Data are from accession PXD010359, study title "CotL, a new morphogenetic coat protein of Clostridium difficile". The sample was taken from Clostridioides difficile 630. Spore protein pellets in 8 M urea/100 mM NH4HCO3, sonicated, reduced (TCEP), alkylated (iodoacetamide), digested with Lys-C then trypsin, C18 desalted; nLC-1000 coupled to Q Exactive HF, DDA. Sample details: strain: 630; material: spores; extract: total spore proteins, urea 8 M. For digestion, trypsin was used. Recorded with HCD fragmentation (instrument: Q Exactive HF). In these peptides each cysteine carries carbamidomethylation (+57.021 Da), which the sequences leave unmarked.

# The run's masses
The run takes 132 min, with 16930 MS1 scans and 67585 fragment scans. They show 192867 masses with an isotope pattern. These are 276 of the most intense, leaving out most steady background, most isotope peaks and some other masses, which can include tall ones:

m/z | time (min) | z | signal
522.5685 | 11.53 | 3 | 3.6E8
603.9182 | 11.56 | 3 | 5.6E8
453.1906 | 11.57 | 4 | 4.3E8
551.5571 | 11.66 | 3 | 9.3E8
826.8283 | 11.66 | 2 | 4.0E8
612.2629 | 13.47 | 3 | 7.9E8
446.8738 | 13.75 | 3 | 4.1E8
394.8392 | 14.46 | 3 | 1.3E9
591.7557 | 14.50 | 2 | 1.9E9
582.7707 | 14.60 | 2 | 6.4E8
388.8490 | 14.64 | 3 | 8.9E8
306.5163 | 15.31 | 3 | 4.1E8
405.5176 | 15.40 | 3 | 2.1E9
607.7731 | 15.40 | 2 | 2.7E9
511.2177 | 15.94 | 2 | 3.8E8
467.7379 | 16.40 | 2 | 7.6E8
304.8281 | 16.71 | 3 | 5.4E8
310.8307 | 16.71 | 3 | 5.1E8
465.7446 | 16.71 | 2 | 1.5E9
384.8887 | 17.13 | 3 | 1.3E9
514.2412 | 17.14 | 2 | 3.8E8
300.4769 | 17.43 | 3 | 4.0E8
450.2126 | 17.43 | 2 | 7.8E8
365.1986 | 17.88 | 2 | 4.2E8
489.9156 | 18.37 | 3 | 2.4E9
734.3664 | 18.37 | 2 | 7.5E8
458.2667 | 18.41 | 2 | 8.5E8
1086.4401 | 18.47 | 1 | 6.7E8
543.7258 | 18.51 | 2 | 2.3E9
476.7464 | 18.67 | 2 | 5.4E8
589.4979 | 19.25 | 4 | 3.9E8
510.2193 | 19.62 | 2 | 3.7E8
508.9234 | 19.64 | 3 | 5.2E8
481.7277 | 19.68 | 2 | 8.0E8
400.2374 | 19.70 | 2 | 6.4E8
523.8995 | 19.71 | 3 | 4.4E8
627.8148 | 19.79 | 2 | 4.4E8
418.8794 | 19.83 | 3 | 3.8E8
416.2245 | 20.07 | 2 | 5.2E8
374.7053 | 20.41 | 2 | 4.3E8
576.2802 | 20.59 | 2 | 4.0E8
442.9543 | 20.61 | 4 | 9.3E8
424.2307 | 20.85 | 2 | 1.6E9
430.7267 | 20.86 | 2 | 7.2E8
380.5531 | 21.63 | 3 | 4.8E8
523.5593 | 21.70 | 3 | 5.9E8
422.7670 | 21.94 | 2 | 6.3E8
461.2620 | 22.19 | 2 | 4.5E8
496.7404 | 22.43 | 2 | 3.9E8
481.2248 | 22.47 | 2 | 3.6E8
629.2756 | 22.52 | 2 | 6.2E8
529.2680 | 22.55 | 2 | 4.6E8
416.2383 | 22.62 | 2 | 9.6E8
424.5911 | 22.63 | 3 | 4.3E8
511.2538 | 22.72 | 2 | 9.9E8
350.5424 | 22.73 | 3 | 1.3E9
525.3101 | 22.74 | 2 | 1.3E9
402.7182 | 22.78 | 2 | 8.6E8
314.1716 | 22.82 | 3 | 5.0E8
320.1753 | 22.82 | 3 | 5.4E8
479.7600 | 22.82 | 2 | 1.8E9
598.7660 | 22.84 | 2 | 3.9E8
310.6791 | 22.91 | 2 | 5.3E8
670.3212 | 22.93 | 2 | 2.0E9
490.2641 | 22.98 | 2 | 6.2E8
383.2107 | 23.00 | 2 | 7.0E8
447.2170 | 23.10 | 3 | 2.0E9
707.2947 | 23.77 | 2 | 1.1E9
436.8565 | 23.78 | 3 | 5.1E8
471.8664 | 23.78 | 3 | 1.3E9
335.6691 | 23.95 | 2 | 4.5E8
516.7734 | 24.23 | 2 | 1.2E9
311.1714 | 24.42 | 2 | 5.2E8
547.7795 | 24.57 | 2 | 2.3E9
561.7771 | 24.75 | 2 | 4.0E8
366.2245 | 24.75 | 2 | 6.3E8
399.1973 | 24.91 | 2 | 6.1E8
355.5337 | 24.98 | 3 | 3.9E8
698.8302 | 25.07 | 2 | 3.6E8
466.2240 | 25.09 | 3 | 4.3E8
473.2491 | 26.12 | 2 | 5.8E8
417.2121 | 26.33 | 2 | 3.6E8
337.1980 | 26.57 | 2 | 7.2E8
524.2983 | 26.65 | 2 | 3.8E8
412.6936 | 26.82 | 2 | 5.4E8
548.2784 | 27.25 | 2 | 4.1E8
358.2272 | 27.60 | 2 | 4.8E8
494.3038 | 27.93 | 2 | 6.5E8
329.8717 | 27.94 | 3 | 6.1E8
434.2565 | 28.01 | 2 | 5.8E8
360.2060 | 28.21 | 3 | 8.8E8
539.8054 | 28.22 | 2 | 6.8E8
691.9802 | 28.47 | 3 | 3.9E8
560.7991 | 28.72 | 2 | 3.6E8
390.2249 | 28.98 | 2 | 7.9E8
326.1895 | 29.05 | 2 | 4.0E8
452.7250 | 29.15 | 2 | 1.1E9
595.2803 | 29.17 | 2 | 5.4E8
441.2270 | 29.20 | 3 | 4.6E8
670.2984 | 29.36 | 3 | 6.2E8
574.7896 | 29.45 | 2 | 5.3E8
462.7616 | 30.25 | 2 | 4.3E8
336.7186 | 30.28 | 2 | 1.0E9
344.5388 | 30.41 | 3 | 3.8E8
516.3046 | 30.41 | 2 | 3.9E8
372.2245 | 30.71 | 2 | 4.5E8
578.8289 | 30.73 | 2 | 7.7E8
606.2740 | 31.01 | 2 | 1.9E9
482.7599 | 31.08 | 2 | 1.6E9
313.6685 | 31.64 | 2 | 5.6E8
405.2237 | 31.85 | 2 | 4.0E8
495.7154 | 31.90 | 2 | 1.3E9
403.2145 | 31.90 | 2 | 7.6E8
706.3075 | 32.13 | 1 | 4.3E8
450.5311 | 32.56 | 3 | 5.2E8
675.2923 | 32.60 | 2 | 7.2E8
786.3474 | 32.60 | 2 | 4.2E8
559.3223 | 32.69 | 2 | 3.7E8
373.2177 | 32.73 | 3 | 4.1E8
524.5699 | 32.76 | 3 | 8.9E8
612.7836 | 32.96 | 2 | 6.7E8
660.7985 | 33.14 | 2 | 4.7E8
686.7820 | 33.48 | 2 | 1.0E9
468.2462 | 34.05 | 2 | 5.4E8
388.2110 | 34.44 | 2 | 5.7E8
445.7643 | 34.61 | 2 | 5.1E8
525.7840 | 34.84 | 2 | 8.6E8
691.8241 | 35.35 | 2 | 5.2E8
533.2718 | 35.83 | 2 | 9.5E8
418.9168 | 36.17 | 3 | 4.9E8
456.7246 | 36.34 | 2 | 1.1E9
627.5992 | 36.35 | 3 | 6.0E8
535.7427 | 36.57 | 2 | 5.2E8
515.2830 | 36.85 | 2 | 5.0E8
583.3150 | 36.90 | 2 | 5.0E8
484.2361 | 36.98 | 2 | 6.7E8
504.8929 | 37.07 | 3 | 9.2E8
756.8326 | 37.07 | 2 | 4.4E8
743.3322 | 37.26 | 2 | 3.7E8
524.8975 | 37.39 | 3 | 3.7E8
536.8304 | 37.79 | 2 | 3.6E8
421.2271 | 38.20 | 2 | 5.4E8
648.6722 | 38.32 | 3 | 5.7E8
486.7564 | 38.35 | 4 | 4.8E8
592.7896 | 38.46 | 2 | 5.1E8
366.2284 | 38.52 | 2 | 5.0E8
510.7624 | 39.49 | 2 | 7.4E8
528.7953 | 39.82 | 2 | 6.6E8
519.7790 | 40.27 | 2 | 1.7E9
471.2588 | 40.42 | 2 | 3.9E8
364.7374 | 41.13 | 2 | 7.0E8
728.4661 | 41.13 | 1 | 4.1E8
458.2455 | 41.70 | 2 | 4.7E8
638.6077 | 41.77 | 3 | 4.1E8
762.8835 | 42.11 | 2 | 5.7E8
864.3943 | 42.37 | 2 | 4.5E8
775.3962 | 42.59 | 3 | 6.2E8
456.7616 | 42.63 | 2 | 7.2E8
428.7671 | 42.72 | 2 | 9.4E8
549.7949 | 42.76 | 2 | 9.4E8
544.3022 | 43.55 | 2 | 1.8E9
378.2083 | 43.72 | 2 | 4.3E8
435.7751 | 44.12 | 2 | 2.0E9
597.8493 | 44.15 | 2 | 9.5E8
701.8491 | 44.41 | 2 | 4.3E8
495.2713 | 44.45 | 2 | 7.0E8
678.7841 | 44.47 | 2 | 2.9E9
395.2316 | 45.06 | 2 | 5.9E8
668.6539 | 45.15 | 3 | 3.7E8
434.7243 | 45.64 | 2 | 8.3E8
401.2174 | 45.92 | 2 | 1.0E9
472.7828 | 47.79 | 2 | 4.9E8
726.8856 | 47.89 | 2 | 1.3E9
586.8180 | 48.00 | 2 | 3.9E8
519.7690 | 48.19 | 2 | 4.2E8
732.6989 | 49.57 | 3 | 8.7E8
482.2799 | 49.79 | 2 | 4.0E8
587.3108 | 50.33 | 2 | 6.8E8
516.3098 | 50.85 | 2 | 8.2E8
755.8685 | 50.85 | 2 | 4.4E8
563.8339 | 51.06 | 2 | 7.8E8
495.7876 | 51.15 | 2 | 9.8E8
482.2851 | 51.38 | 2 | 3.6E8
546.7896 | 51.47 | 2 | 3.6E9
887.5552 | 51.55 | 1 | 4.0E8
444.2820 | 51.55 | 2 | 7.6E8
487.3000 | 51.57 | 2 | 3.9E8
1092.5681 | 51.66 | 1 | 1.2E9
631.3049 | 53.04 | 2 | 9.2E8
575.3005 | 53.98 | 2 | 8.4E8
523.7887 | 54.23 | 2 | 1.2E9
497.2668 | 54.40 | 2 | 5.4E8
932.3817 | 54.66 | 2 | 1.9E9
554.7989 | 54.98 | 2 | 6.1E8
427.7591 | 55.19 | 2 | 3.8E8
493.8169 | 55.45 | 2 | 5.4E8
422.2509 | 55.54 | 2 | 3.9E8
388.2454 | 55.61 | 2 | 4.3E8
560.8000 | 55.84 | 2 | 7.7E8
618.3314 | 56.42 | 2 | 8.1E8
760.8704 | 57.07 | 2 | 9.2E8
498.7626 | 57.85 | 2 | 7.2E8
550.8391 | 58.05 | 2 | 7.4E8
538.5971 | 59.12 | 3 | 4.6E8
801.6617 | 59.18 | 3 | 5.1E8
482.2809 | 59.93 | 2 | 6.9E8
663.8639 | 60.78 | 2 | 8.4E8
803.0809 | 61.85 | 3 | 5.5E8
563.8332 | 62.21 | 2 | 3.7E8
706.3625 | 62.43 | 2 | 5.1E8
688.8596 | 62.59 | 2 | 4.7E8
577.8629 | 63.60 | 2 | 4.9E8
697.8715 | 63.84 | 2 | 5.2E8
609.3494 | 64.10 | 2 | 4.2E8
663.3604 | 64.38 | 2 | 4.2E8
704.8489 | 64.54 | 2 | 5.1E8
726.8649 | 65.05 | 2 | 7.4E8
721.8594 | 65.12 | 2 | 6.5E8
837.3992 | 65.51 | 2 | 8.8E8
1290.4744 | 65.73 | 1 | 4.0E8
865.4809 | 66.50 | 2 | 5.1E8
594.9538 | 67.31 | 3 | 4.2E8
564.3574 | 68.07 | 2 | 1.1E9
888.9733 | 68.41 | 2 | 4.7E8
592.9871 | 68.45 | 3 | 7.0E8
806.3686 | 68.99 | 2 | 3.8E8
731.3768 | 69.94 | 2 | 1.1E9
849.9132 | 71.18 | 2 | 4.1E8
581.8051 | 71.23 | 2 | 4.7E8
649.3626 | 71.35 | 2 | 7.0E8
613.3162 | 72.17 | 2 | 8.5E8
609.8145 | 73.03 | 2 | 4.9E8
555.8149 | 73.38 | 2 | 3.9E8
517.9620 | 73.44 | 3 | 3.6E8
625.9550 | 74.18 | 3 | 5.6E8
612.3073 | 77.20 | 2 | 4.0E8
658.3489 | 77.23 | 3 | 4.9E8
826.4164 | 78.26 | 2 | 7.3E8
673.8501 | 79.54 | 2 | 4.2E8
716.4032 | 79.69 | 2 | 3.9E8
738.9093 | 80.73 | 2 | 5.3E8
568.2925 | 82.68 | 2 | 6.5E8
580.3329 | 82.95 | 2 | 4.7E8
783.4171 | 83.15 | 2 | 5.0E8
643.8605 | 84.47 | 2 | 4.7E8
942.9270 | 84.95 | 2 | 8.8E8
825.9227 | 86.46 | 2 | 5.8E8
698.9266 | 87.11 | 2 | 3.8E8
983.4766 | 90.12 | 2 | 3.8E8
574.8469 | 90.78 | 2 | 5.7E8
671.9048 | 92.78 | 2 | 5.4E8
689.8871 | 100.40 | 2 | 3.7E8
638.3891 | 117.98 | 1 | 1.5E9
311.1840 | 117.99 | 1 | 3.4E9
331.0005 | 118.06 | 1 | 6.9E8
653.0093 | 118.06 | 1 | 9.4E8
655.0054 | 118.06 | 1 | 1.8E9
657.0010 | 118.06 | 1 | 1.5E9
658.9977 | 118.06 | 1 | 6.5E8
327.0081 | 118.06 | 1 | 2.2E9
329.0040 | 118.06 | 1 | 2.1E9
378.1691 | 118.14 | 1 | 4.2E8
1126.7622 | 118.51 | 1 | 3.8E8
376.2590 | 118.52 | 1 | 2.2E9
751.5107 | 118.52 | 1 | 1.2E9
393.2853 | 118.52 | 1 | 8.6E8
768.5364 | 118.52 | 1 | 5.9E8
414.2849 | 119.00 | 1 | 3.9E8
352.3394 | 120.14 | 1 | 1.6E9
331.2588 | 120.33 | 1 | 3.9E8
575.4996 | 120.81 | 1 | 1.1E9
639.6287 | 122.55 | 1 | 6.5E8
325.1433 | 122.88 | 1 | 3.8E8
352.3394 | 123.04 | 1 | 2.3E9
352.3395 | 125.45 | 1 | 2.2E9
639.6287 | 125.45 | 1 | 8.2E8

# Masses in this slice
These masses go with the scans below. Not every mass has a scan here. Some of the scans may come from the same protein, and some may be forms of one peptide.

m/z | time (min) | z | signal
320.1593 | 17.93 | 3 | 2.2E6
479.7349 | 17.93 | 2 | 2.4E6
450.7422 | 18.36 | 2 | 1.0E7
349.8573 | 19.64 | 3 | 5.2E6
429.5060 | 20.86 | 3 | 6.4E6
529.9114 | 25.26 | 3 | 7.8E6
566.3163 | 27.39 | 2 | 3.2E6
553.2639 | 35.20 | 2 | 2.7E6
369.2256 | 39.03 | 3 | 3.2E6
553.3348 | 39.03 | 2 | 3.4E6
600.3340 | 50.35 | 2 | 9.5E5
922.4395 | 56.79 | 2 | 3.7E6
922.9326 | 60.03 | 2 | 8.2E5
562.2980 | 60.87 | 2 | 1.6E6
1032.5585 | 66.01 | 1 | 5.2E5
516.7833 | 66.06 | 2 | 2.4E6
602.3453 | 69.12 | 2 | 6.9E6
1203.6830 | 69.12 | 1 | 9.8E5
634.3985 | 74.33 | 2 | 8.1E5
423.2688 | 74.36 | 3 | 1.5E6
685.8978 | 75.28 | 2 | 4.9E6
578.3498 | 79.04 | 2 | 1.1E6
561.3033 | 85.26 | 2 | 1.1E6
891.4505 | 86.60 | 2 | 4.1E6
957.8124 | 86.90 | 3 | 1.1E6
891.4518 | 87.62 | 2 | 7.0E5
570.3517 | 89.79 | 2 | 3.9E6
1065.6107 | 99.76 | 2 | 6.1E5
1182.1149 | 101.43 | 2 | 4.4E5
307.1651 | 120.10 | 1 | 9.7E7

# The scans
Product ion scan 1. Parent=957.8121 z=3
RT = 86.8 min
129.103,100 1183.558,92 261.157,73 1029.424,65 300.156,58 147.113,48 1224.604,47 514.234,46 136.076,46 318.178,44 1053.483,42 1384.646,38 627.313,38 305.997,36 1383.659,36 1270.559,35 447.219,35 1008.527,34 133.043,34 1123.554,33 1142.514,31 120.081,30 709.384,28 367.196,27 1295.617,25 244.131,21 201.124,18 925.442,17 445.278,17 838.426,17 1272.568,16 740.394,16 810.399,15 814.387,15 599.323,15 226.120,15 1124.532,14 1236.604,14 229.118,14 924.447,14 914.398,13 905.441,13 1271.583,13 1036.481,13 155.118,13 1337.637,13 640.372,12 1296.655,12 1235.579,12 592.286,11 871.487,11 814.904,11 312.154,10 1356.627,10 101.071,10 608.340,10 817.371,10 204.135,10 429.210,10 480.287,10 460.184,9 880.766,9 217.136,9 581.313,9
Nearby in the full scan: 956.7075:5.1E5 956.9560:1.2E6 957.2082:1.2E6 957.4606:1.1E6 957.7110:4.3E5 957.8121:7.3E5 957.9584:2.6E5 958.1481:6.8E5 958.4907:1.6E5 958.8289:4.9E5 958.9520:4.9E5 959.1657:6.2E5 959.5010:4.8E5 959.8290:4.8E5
Proposed sequence: DKSPIVLTDGNTTSFATDGLETYAIGGK (confidence 90%)
Peak annotations: imm. F 120.08; y1-H2O 129.10; imm. Y 136.08; y1 147.11; y2 204.14; b2-H2O 226.12; b2 244.13; y3 261.16; GLE internal 300.16; y5 445.28; y6 608.34; b6 640.37; y7 709.38; y8 838.43; y10 1008.53; y11 1123.55; y12 1224.60

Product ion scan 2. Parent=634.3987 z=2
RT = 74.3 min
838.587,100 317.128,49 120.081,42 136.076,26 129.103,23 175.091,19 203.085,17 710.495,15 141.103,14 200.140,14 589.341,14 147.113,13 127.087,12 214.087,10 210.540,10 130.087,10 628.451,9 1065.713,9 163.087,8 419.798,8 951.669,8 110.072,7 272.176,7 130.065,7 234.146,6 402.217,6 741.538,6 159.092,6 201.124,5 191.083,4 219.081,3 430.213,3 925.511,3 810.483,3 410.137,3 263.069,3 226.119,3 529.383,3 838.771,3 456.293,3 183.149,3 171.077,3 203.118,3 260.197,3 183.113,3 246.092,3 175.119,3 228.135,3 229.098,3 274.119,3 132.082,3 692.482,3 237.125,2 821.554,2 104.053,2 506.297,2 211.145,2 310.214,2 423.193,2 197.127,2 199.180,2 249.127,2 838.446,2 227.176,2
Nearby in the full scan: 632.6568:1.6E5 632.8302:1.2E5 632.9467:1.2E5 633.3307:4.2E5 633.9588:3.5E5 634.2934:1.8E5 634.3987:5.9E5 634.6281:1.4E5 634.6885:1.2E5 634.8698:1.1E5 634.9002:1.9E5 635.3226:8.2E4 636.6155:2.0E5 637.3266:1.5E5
Proposed sequence: AMNLPLVIIRK (confidence 98%)
Peak annotations: imm. M 104.05; y1-H2O 129.10; y1-NH3 130.09; y1 147.11; a2 175.09; LP-CO internal 183.15; II-CO internal 199.18; NL-CO internal 200.14; b2 203.09; LP internal 211.15; II internal 227.18; NL internal 228.14; MN internal 246.09; PLV internal 310.21; b3 317.13; a4 402.22; y7++ 419.80; b4 430.21; y4 529.38; y5 628.45; PLVIIR internal 692.48; y6 741.54; y7-NH3 821.55; y7 838.59; y8 951.67; y9 1065.71

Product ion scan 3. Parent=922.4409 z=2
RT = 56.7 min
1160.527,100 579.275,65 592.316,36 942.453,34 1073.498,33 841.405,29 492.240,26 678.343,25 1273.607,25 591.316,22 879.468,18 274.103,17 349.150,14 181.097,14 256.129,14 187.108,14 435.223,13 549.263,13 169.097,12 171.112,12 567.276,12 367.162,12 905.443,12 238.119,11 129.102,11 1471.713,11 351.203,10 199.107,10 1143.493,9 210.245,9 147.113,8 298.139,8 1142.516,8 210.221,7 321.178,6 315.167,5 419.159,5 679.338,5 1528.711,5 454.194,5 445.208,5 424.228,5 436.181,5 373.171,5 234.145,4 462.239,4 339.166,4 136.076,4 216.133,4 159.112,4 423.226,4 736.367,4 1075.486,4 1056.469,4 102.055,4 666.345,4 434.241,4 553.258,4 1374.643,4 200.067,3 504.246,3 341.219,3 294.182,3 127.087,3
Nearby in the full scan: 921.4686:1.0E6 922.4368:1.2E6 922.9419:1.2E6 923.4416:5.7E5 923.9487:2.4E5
Proposed sequence: VSEGPTLSMTYVSGNSSK (confidence 99%)
Peak annotations: imm. E 102.06; y1-H2O 129.10; imm. Y 136.08; y1 147.11; a2 159.11; b2-H2O 169.10; PT-CO internal 171.11; PT-H2O internal 181.10; b2 187.11; PT internal 199.11; y2-H2O 216.13; y2 234.15; GPT-H2O internal 238.12; GPT internal 256.13; SEG internal 274.10; b3-H2O 298.14; y3 321.18; b4 373.17; y4 435.22; y5 492.24; b6-H2O 553.26; y6 579.28; b7-H2O 666.35; y7 678.34; y14++ 736.37; y8 841.41; y9 942.45; y10-NH3 1056.47; y10 1073.50; y11-H2O 1142.52; y11-NH3 1143.49; y11 1160.53; y12 1273.61; y13 1374.64; y14 1471.71

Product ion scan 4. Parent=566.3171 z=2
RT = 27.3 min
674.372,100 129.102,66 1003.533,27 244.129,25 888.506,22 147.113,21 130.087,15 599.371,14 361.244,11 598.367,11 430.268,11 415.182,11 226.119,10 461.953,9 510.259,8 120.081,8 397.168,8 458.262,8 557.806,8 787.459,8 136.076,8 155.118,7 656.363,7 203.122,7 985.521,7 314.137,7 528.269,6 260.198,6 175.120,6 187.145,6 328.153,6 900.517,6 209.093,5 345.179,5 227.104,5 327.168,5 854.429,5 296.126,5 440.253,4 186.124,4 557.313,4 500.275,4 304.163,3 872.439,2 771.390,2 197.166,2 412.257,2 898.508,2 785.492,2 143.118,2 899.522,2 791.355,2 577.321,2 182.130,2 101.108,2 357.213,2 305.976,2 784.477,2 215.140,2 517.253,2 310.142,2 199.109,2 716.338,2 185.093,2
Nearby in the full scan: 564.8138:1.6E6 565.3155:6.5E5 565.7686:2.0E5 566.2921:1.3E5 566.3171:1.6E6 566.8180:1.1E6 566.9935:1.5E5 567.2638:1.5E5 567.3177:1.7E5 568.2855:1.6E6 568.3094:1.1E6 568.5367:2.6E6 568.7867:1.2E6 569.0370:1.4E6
Proposed sequence: KDTIPSETLK (confidence 99%)
Peak annotations: a1 101.11; y1-H2O 129.10; y1-NH3 130.09; y1 147.11; PS internal 185.09; TI-CO internal 187.15; TI internal 215.14; b2-H2O 226.12; b2-NH3 227.10; b2 244.13; y2 260.20; PSE-H2O internal 296.13; PSE internal 314.14; b3-H2O 327.17; b3-NH3 328.15; b3 345.18; y3 361.24; PSET internal 415.18; a4 430.27; b4-H2O 440.25; b4 458.26; PSETL internal 528.27; p-H2O++ 557.31; p-NH3++ 557.81; y5 577.32; y6-H2O 656.36; y6 674.37; b7 771.39; y7 787.46; b8-H2O 854.43; b8 872.44; y8 888.51; b9 985.52; y9 1003.53

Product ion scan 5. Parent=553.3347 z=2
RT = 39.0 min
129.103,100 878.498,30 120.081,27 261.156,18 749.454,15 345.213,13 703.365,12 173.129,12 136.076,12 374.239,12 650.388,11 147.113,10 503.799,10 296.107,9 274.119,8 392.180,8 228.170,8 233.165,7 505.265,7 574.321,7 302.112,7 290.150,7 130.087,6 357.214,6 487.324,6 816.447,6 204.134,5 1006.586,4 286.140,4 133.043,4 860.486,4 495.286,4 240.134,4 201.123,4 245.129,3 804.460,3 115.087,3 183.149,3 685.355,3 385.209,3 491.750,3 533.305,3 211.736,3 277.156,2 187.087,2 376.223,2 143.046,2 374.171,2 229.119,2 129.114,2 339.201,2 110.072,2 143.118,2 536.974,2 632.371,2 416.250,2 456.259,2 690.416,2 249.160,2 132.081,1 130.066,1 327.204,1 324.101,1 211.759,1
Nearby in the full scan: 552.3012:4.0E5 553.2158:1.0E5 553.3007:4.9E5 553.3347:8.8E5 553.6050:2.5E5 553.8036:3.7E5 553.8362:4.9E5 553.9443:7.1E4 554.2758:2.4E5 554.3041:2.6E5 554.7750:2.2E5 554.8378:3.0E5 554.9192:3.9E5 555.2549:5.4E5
Proposed sequence: VKEVYLIGGK (confidence 99%)
Peak annotations: y1-H2O 129.10; y1-NH3 130.09; imm. Y 136.08; y1 147.11; y2 204.13; b2 228.17; y3 261.16; b3-H2O 339.20; b3 357.21; EVY-H2O internal 374.17; y4 374.24; VYL internal 376.22; EVY internal 392.18; y5 487.32; y9-NH3++ 495.29; y9++ 503.80; EVYL internal 505.27; y6 650.39; y7 749.45; y8-H2O 860.49; y8 878.50; y9 1006.59
Probably mixed in: AAFIEGTAPTK, 2+, precursor 553.30. Ions: b3 290.15; y3 345.21; y4 416.25; y6 574.32; y7 703.37; y8 816.45

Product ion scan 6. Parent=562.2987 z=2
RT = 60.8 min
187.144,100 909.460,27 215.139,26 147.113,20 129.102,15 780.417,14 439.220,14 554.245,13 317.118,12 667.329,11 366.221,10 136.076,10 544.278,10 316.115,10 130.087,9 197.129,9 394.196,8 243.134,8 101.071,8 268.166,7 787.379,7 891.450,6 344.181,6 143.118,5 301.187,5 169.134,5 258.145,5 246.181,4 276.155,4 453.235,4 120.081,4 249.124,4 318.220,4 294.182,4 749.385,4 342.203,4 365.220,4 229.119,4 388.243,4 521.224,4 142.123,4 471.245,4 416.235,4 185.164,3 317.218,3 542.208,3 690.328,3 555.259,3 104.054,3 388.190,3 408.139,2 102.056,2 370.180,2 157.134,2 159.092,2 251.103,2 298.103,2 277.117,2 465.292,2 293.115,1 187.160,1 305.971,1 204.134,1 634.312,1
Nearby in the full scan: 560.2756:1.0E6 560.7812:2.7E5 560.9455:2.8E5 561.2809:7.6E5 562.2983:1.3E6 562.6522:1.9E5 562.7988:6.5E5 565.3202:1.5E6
Proposed sequence: TLELIDYEK (confidence 99%)
Peak annotations: imm. E 102.06; y1-H2O 129.10; y1-NH3 130.09; imm. Y 136.08; y1 147.11; a2 187.14; b2-H2O 197.13; b2 215.14; ID internal 229.12; LE internal 243.13; y2-H2O 258.15; y2 276.16; YE internal 293.12; LID internal 342.20; b3 344.18; DYE internal 408.14; y3 439.22; ELID internal 471.25; IDYE internal 521.22; y4 554.25; y5 667.33; y6 780.42; y7-H2O 891.45; y7 909.46

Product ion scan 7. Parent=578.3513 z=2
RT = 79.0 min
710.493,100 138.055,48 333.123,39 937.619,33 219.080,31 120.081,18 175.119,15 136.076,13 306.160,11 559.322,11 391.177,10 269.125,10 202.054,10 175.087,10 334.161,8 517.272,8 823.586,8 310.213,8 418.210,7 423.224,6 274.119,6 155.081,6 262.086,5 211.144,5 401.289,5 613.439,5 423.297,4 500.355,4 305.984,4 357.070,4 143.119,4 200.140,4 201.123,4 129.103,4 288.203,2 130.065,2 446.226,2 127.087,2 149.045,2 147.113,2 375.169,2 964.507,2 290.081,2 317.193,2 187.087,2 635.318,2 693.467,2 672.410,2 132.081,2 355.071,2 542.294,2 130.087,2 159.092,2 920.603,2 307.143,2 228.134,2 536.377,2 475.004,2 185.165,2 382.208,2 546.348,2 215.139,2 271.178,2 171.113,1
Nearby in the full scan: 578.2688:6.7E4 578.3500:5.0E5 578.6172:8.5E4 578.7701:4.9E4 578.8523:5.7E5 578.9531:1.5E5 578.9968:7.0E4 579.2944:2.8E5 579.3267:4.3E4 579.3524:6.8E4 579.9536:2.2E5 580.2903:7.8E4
Proposed sequence: AM(ox)NLPLVIIR (confidence 99%)
Peak annotations: b2-CH4SO 155.08; y1 175.12; NL-CO internal 200.14; LP internal 211.14; b2 219.08; NL internal 228.13; M(ox)N internal 262.09; b3-CH4SO 269.13; y2-NH3 271.18; y2 288.20; PLV internal 310.21; b3 333.12; M(ox)NL internal 375.17; b4-CH4SO 382.21; y3 401.29; LPLV internal 423.30; y4 500.36; PLVII internal 536.38; p-CH4SO++ 546.35; y5 613.44; y6-NH3 693.47; y6 710.49; y8-NH3 920.60; y8 937.62

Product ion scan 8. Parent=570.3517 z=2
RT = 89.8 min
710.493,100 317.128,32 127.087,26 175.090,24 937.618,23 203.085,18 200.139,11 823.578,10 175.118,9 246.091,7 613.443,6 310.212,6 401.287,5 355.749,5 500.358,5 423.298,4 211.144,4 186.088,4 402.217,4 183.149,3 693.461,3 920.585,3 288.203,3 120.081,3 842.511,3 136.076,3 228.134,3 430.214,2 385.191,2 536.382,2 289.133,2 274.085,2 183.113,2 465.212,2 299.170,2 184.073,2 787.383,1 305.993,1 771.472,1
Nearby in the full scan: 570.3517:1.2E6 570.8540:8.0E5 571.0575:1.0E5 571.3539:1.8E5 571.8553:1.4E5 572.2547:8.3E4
Relative to scan 7, the neutral mass is about 16.00 Da lighter. Recurring here: that scan's y1, y2, y3, y4, y5, y6 and y8. Shifted by that mass: scan 7's b2 to 203.09, b3 to 317.13.
Proposed sequence: AMNLPLVIIR (confidence 99%)
Peak annotations: a2 175.09; y1 175.12; LP-CO internal 183.15; NL-CO internal 200.14; b2 203.09; LP internal 211.14; NL internal 228.13; MN internal 246.09; y2 288.20; a3 289.13; PLV internal 310.21; b3 317.13; y6++ 355.75; y3 401.29; a4 402.22; LPLV internal 423.30; b4 430.21; y4 500.36; PLVII internal 536.38; y5 613.44; y6-NH3 693.46; y6 710.49; y7 823.58; y8-NH3 920.59; y8 937.62

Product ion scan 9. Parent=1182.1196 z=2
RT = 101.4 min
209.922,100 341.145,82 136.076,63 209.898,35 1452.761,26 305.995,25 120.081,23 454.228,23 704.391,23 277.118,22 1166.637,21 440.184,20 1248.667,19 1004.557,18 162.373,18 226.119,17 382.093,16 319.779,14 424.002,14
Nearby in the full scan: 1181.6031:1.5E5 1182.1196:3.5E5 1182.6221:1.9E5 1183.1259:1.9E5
Proposed sequence: EFYIASGTDLVYSLVGSTIAQK via the M+1 peak (confidence 60%); or something else (confidence 40%)
Peak annotations: imm. F 120.08; imm. Y 136.08; b2 277.12; b3 440.18; y7 704.39; y11 1166.64; y12-NH3 1248.67

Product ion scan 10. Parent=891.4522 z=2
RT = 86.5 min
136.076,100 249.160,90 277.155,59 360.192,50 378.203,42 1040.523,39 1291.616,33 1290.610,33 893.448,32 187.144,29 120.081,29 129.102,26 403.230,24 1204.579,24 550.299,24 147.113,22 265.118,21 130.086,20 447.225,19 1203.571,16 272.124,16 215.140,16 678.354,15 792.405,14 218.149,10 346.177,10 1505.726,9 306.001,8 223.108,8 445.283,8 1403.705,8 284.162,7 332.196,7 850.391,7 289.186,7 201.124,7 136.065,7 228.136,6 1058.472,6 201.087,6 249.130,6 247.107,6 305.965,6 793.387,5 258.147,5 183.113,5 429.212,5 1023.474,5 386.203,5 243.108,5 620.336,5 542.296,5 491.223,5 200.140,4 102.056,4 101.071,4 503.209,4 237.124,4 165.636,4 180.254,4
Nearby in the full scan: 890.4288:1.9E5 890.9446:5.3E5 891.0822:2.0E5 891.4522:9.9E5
Proposed sequence: IYTLSYFTNQFNAAK via the M+1 peak (confidence 99%)
Peak annotations: imm. Q 101.07; imm. F 120.08; y1-H2O 129.10; y1-NH3 130.09; imm. Y 136.08; y1 147.11; TL-CO internal 187.14; y2-H2O 200.14; y2-NH3 201.12; TL internal 215.14; y2 218.15; YT-CO internal 237.12; NQ internal 243.11; YT-H2O internal 247.11; a2 249.16; YT internal 265.12; b2 277.16; y3 289.19; b3-H2O 360.19; b3 378.20; y4-NH3 386.20; y4 403.23; y8++ 447.23; FTNQ internal 491.22; y5 550.30; y6 678.35; y7 792.41; y8 893.45; y9-NH3 1023.47; y9 1040.52; y10 1203.57; y10 M+1 1204.58; y11 1290.61; y11 M+1 1291.62; y12 1403.71

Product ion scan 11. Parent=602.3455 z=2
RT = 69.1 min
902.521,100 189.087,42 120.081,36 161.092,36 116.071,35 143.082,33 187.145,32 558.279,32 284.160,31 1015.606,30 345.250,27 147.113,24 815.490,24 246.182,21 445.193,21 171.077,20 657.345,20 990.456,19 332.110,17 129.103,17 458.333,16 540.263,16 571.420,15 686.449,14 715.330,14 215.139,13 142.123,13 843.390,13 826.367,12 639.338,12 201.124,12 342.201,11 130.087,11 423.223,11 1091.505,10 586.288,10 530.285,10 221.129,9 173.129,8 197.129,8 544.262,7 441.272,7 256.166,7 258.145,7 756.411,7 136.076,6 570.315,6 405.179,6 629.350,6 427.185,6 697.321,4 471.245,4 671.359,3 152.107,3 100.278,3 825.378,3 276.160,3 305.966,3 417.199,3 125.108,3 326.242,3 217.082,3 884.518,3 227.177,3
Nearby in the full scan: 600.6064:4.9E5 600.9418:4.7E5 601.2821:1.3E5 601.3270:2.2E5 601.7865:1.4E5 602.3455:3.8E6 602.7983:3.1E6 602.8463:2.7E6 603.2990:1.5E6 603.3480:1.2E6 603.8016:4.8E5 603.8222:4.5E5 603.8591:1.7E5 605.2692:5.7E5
Proposed sequence: STISEDLLVVK (confidence 99%)
Peak annotations: y1-H2O 129.10; y1-NH3 130.09; y1 147.11; a2 161.09; b2-H2O 171.08; IS-CO internal 173.13; TI-CO internal 187.15; b2 189.09; TI-H2O internal 197.13; IS internal 201.12; TI internal 215.14; SE internal 217.08; LL internal 227.18; y2 246.18; b3-H2O 284.16; LLV internal 326.24; SED internal 332.11; DLL internal 342.20; y3 345.25; DLLV internal 441.27; ISED internal 445.19; y4 458.33; EDLL internal 471.25; y5 571.42; y6 686.45; y7 815.49; y8-H2O 884.52; y8 902.52; y9 1015.61

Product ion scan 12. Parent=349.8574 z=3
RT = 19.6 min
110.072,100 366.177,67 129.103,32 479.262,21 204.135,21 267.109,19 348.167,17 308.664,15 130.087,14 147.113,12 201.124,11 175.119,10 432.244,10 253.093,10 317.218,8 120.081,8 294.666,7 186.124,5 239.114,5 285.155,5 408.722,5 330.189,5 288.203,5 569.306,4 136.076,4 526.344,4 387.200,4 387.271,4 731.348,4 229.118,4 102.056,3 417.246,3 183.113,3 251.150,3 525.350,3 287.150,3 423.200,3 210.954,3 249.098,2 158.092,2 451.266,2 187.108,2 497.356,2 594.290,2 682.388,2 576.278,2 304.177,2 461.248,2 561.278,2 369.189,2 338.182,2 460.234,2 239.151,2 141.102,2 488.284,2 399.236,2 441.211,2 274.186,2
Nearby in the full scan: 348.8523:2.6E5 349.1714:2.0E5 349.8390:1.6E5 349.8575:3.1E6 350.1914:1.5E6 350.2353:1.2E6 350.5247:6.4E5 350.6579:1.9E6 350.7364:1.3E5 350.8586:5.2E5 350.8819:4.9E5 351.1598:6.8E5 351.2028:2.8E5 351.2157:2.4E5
Proposed sequence: HEVLHDIGK (confidence 99%)
Peak annotations: imm. E 102.06; imm. H 110.07; y1-H2O 129.10; y1-NH3 130.09; y1 147.11; y2-H2O 186.12; y2-NH3 187.11; EV-CO internal 201.12; y2 204.14; EV internal 229.12; a2 239.11; b2-H2O 249.10; LH internal 251.15; HD internal 253.09; b2 267.11; y5++ 285.16; b5++ 308.66; y3 317.22; a3 338.18; b3-H2O 348.17; b3 366.18; HDIG internal 423.20; y4 432.24; a4 451.27; b4-H2O 461.25; b4 479.26; y5 569.31; y6 682.39; b6 731.35

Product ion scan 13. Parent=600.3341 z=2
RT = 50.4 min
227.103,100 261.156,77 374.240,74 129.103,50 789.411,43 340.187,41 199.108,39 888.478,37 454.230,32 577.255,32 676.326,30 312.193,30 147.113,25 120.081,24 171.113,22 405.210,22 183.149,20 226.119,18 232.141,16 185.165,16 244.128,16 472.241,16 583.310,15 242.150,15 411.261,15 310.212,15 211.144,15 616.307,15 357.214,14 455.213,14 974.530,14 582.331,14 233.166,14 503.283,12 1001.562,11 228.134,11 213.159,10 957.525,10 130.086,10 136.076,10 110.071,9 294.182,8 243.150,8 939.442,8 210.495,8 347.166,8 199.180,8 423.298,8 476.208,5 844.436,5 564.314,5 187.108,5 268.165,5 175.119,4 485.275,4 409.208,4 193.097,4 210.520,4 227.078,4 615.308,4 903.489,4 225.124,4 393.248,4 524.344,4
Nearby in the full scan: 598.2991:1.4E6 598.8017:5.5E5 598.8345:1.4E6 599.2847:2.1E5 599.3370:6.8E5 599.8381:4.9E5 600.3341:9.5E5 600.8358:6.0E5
Proposed sequence: TPIVLVGN(deam)GSNK (confidence 98%)
Peak annotations: y1-H2O 129.10; y1-NH3 130.09; y1 147.11; a2 171.11; b2 199.11; y2-NH3 244.13; y2 261.16; b3-H2O 294.18; PIV internal 310.21; b3 312.19; b4-H2O 393.25; y4 405.21; b4 411.26; PIVL internal 423.30; b5 524.34; y6 577.26; y7 676.33; y8 789.41; y9 888.48; y10 1001.56

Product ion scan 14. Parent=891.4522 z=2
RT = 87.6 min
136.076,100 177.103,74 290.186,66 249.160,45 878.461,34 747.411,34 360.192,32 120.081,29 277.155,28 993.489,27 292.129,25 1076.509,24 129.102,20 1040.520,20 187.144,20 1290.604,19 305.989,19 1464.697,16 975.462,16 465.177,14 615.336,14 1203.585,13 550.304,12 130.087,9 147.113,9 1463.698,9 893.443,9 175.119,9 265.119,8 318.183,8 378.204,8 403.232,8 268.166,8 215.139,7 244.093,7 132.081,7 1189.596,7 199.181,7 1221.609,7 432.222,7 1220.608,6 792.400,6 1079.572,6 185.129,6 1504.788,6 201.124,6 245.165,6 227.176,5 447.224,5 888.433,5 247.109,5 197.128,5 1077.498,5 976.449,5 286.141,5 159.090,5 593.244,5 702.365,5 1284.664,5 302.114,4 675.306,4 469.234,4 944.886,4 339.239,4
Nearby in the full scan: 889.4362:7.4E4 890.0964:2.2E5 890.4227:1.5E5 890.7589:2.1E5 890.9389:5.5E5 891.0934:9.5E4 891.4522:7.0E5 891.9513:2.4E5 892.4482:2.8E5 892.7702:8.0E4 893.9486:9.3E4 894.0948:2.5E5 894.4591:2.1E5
Proposed sequence: IYTLSYFTNQFNAAK via the M+1 peak (confidence 99%)
Peak annotations: imm. F 120.08; y1-H2O 129.10; y1-NH3 130.09; imm. Y 136.08; y1 147.11; y2-NH3 201.12; a2 249.16; b2 277.16; b3-H2O 360.19; b3 378.20; y4 403.23; y8++ 447.22; y5 550.30; y12++ 702.37; y7 792.40; y8 893.44; y9 1040.52; y10 1203.59; y11 1290.60

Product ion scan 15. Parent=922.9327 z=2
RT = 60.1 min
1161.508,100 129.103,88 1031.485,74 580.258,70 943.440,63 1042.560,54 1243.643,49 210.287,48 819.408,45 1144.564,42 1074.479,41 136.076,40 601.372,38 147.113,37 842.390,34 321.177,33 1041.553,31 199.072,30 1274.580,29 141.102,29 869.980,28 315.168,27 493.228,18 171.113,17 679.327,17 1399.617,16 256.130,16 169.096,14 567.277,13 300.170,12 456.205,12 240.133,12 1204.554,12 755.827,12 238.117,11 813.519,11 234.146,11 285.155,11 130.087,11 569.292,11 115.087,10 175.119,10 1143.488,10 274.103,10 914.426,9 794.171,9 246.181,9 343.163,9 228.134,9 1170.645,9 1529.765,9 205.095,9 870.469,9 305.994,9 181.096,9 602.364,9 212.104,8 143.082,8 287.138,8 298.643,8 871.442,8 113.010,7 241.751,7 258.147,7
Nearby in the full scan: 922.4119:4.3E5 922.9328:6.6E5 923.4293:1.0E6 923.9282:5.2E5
Relative to scan 3, this peptide measures about 0.98 Da heavier. The peaks in common include scan 3's y1, y2 and y3. Shifted by that mass: scan 3's y5 to 493.23, y6 to 580.26, y7 to 679.33, y8 to 842.39, y9 to 943.44.
Proposed sequence: VSEGPTLSMTYVSGN(deam)SSK (confidence 95%)
Peak annotations: y1-H2O 129.10; y1-NH3 130.09; imm. Y 136.08; y1 147.11; b2-H2O 169.10; y2 234.15; GPT-H2O internal 238.12; GPT internal 256.13; SEG internal 274.10; y3 321.18; y5 493.23; y6 580.26; y7 679.33; y8 842.39; p-NH3++ 914.43; y9 943.44; y10 1074.48; y11 1161.51

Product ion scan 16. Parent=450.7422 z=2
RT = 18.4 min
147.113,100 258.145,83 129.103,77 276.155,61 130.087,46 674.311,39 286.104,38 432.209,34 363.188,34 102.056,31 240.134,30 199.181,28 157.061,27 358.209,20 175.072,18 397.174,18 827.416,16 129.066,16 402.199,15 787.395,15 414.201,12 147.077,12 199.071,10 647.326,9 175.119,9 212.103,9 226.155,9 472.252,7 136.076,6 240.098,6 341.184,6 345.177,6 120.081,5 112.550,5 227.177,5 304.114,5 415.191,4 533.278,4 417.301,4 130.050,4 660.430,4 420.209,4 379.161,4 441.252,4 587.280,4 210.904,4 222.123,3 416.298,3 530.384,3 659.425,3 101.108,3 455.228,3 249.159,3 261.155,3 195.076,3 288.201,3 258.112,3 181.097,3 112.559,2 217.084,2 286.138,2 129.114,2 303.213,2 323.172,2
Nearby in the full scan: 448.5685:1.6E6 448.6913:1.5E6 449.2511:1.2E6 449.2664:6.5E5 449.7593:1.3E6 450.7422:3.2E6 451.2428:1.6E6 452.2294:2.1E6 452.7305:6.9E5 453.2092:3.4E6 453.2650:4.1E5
Proposed sequence: ILSDNPNK (confidence 99%)
Peak annotations: imm. K 101.11; y1-H2O 129.10; y1-NH3 130.09; y1 147.11; a2 199.18; b2 227.18; y2 261.16; y3-NH3 341.18; y3 358.21; y4-NH3 455.23; y4 472.25; y5 587.28; y6 674.31; y7 787.40

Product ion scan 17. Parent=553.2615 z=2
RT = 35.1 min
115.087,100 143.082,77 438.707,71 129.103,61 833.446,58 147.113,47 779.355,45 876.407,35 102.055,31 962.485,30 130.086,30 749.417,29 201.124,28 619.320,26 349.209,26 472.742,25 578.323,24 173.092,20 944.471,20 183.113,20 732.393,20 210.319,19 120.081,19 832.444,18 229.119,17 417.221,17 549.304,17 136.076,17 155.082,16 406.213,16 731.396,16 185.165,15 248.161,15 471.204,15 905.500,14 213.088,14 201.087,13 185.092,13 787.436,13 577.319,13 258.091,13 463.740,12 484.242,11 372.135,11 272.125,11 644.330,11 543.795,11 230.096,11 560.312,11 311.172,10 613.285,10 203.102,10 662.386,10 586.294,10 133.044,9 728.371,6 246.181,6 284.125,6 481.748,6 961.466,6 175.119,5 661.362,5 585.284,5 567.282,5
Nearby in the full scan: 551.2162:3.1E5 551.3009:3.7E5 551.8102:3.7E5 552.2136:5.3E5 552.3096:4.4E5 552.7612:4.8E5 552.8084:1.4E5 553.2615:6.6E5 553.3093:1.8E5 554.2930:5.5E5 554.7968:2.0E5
Proposed sequence: IDPCNVCVK via the M+1 peak (confidence 99%)
Peak annotations: y1-H2O 129.10; y1-NH3 130.09; imm. C(cam) 133.04; y1 147.11; a2 201.12; b2 229.12; y2 246.18; PCN internal 372.14; y3 406.21; y7++ 438.71; PCNV internal 471.20; y5 619.32; y6 779.36; y7 876.41

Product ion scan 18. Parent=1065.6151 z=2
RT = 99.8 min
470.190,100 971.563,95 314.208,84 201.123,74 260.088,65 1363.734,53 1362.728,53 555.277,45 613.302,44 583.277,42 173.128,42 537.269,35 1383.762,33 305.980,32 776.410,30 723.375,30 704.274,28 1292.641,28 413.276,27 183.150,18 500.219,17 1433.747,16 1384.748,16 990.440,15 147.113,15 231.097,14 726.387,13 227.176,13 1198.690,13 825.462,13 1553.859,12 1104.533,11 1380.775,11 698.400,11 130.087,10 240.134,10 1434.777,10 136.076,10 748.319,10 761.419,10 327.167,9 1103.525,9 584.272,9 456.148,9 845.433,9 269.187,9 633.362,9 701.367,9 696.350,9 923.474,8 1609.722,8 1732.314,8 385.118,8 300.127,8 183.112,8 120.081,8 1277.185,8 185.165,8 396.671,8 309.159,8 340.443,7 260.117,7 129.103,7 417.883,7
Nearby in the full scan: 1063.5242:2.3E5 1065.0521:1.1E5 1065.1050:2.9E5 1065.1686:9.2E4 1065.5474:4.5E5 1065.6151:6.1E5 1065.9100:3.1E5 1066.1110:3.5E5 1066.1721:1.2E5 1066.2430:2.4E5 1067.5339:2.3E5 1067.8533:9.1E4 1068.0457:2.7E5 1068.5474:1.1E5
Proposed sequence: SIIVYGIGQNIPLCEILVK via the M+1 peak (confidence 90%)
Peak annotations: y1-H2O 129.10; y1-NH3 130.09; imm. Y 136.08; y1 147.11; a2 173.13; b2-H2O 183.11; b2 201.12; b3 314.21; b4 413.28; PLCE internal 500.22; PLCEI internal 613.30; b6 633.36; PLCEIL internal 726.39; y6 761.42; y8 971.56; y10 1198.69; y12 1383.76; y14 1553.86

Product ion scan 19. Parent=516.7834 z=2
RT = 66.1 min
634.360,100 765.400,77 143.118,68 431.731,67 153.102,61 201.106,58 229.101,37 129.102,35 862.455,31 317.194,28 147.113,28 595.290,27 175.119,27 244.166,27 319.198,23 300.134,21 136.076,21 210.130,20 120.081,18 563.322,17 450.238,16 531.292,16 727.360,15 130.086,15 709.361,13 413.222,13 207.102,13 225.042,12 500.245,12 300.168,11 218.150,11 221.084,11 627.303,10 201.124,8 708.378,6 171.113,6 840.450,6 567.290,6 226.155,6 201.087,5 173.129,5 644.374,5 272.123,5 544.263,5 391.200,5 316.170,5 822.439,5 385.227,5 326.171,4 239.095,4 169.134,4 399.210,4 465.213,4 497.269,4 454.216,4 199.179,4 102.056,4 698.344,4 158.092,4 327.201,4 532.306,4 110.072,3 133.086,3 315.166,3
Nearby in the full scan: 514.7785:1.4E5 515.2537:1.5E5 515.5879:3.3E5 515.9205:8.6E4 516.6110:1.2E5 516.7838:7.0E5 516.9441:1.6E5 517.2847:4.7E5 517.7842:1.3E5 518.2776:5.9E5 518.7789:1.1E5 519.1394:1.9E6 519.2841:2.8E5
Proposed sequence: GIPMALMTAK (confidence 99%)
Peak annotations: y1-H2O 129.10; y1-NH3 130.09; a2 143.12; y1 147.11; b2-H2O 153.10; b2 171.11; PM-CO internal 201.11; y2-NH3 201.12; y2 218.15; PM internal 229.10; MAL internal 316.17; y3 319.20; b4 399.21; IPMA internal 413.22; y8++ 431.73; y4 450.24; PMALM internal 544.26; y5 563.32; y6 634.36; y7 765.40; y8 862.46
Probably mixed in: DGKPVETLIGFM(ox)PK, 3+, precursor 516.61. Ions: y2 244.17; y3 391.20; b5 497.27; y5 595.29; y6 708.38; b7 727.36; b8 840.45

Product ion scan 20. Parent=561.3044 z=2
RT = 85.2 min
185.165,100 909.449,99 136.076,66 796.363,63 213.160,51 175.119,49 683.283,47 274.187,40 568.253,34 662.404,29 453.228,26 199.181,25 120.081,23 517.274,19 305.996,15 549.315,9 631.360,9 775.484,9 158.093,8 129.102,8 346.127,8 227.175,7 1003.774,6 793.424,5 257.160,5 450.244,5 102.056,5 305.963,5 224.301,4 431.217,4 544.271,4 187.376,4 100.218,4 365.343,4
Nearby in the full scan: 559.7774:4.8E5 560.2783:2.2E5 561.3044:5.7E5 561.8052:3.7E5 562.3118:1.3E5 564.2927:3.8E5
Proposed sequence: VIIIDDFMR (confidence 99%)
Peak annotations: imm. F 120.08; y1-NH3 158.09; y1 175.12; a2 185.17; II-CO internal 199.18; b2 213.16; II internal 227.18; y3 453.23; y4 568.25; y5 683.28; y6 796.36; y7 909.45

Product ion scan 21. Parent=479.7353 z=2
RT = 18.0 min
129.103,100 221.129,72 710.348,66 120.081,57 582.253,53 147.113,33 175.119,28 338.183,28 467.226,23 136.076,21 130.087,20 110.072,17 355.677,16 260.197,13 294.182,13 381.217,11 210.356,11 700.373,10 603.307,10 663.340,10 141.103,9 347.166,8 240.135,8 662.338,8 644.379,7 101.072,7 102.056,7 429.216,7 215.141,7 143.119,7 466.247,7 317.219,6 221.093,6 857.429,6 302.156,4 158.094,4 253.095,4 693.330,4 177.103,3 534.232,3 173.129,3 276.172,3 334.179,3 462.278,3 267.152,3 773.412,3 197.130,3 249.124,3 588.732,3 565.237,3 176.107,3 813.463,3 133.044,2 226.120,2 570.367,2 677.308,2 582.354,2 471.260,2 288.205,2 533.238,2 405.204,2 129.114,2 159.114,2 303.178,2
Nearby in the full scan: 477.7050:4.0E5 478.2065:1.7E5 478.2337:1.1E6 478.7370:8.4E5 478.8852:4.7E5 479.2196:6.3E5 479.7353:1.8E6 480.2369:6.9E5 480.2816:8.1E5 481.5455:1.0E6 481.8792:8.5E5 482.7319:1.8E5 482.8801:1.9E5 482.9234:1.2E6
Proposed sequence: TFKDEYR (confidence 99%)
Peak annotations: imm. E 102.06; imm. F 120.08; imm. R 129.11; imm. Y 136.08; y1-NH3 158.09; y1 175.12; a2 221.13; b2 249.12; FK internal 276.17; y2 338.18; y5-NH3++ 347.17; y5++ 355.68; y6++ 429.22; y3 467.23; y4 582.25; y5 710.35

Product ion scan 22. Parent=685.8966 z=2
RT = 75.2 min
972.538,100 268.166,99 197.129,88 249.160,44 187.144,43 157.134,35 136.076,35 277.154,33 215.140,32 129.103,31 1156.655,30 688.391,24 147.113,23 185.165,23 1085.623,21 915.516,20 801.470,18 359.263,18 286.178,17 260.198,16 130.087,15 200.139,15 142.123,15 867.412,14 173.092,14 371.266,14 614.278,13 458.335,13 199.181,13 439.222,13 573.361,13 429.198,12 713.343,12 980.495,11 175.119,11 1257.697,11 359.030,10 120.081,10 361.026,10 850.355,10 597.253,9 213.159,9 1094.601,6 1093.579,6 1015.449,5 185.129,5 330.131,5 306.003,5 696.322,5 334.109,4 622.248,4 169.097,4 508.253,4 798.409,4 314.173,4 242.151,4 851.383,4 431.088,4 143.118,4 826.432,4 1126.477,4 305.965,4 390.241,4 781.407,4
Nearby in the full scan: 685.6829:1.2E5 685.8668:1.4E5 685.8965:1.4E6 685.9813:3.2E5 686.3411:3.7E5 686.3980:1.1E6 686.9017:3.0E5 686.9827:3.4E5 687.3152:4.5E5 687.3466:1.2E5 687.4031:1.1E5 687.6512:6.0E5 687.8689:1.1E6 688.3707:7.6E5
Proposed sequence: ITAIGNIDDVVIK (confidence 99%)
Peak annotations: y1-H2O 129.10; y1-NH3 130.09; y1 147.11; AI-CO internal 157.13; TA internal 173.09; AI internal 185.13; VI-CO internal 185.17; a2 187.14; b2-H2O 197.13; VI internal 213.16; b2 215.14; AIG internal 242.15; y2 260.20; b3-H2O 268.17; b3 286.18; DVV internal 314.17; DDV internal 330.13; y3 359.26; DDVV internal 429.20; y4 458.34; y5 573.36; y6 688.39; b8-NH3 781.41; y7 801.47; y8 915.52; y9 972.54; y10 1085.62; y11 1156.66; y12 1257.70

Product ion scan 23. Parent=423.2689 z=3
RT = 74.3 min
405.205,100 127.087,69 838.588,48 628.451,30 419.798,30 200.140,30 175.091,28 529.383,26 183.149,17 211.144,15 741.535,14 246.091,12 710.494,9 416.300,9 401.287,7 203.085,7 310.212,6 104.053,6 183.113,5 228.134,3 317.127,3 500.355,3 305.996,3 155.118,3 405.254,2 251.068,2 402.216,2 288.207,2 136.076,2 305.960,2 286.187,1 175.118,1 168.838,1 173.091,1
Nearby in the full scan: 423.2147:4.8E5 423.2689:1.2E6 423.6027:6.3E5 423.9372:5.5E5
Same neutral mass as scan 2, in a different charge state and at about the same time. Recurring here: that scan's b2, b3, y4, y5, y6, y7 and y7++.
Proposed sequence: AMNLPLVIIRK (confidence 99%)
Peak annotations: imm. M 104.05; a2 175.09; LP-CO internal 183.15; y3-NH3++ 200.14; b2 203.09; LP internal 211.14; NL internal 228.13; MN internal 246.09; y2-NH3 286.19; PLV internal 310.21; b3 317.13; y3 416.30; y7++ 419.80; y4 529.38; y5 628.45; y6 741.54; y7 838.59

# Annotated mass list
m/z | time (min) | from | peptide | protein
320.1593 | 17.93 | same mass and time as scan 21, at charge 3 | TFKDEYR | purR
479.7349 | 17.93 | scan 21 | TFKDEYR | purR
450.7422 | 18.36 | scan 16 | ILSDNPNK | purR
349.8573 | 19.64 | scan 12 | HEVLHDIGK | Transcriptional regulator, RpiR family (Q184S4)
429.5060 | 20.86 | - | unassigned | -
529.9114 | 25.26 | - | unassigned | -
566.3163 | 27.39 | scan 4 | KDTIPSETLK | cwp27
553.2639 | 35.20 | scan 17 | IDPCNVCVK via the M+1 peak | cwp27
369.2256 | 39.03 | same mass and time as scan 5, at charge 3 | VKEVYLIGGK | cwp27
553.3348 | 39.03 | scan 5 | VKEVYLIGGK | cwp27
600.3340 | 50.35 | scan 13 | TPIVLVGN(deam)GSNK | cwp27
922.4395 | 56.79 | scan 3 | VSEGPTLSMTYVSGNSSK | purR
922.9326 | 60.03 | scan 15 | VSEGPTLSMTYVSGN(deam)SSK | purR
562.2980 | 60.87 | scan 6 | TLELIDYEK | Transcriptional regulator, RpiR family (Q184S4)
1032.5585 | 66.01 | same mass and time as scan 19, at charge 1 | GIPMALMTAK | purR
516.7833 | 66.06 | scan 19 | GIPMALMTAK | purR
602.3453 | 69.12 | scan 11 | STISEDLLVVK | purR
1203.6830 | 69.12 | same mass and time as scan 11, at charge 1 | STISEDLLVVK | purR
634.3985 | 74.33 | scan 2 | AMNLPLVIIRK | purR
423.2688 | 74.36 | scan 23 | AMNLPLVIIRK | purR
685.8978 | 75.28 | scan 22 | ITAIGNIDDVVIK | cwp27
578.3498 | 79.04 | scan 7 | AM(ox)NLPLVIIR | purR
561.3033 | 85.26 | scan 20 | VIIIDDFMR | purR
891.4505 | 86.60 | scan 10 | IYTLSYFTNQFNAAK via the M+1 peak | purR
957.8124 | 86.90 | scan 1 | DKSPIVLTDGNTTSFATDGLETYAIGGK | cwp27
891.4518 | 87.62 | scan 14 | IYTLSYFTNQFNAAK via the M+1 peak | purR
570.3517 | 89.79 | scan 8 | AMNLPLVIIR | purR
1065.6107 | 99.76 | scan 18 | SIIVYGIGQNIPLCEILVK via the M+1 peak | Transcriptional regulator, RpiR family (Q184S4)
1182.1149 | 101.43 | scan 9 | EFYIASGTDLVYSLVGSTIAQK via the M+1 peak (uncertain) | cwp27, if the peptide is right
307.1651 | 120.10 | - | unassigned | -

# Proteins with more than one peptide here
- Scans 1, 4, 5, 13, 17 and 22: 6 peptides of Cell wall binding protein cwp27 (cwp27, Q188M7). These scans cover residues 85-94, 99-108, 176-203, 263-274, 283-295 and 378-386 of its 386 residues. Scan 9 may belong here too.
- Scans 2, 3, 7, 8, 10, 11, 14, 15, 16, 19, 20, 21 and 23: 9 peptides of Transcriptional regulator, Purine operon repressor (purR, Q181B6). These scans cover residues 15-48, 141-161, 165-182, 199-207 and 267-273 of its 292 residues.
- Scans 6, 12 and 18: 3 peptides of Transcriptional regulator, RpiR family (CD630_30870, Q184S4). These scans cover residues 92-100, 113-131 and 147-155 of its 241 residues.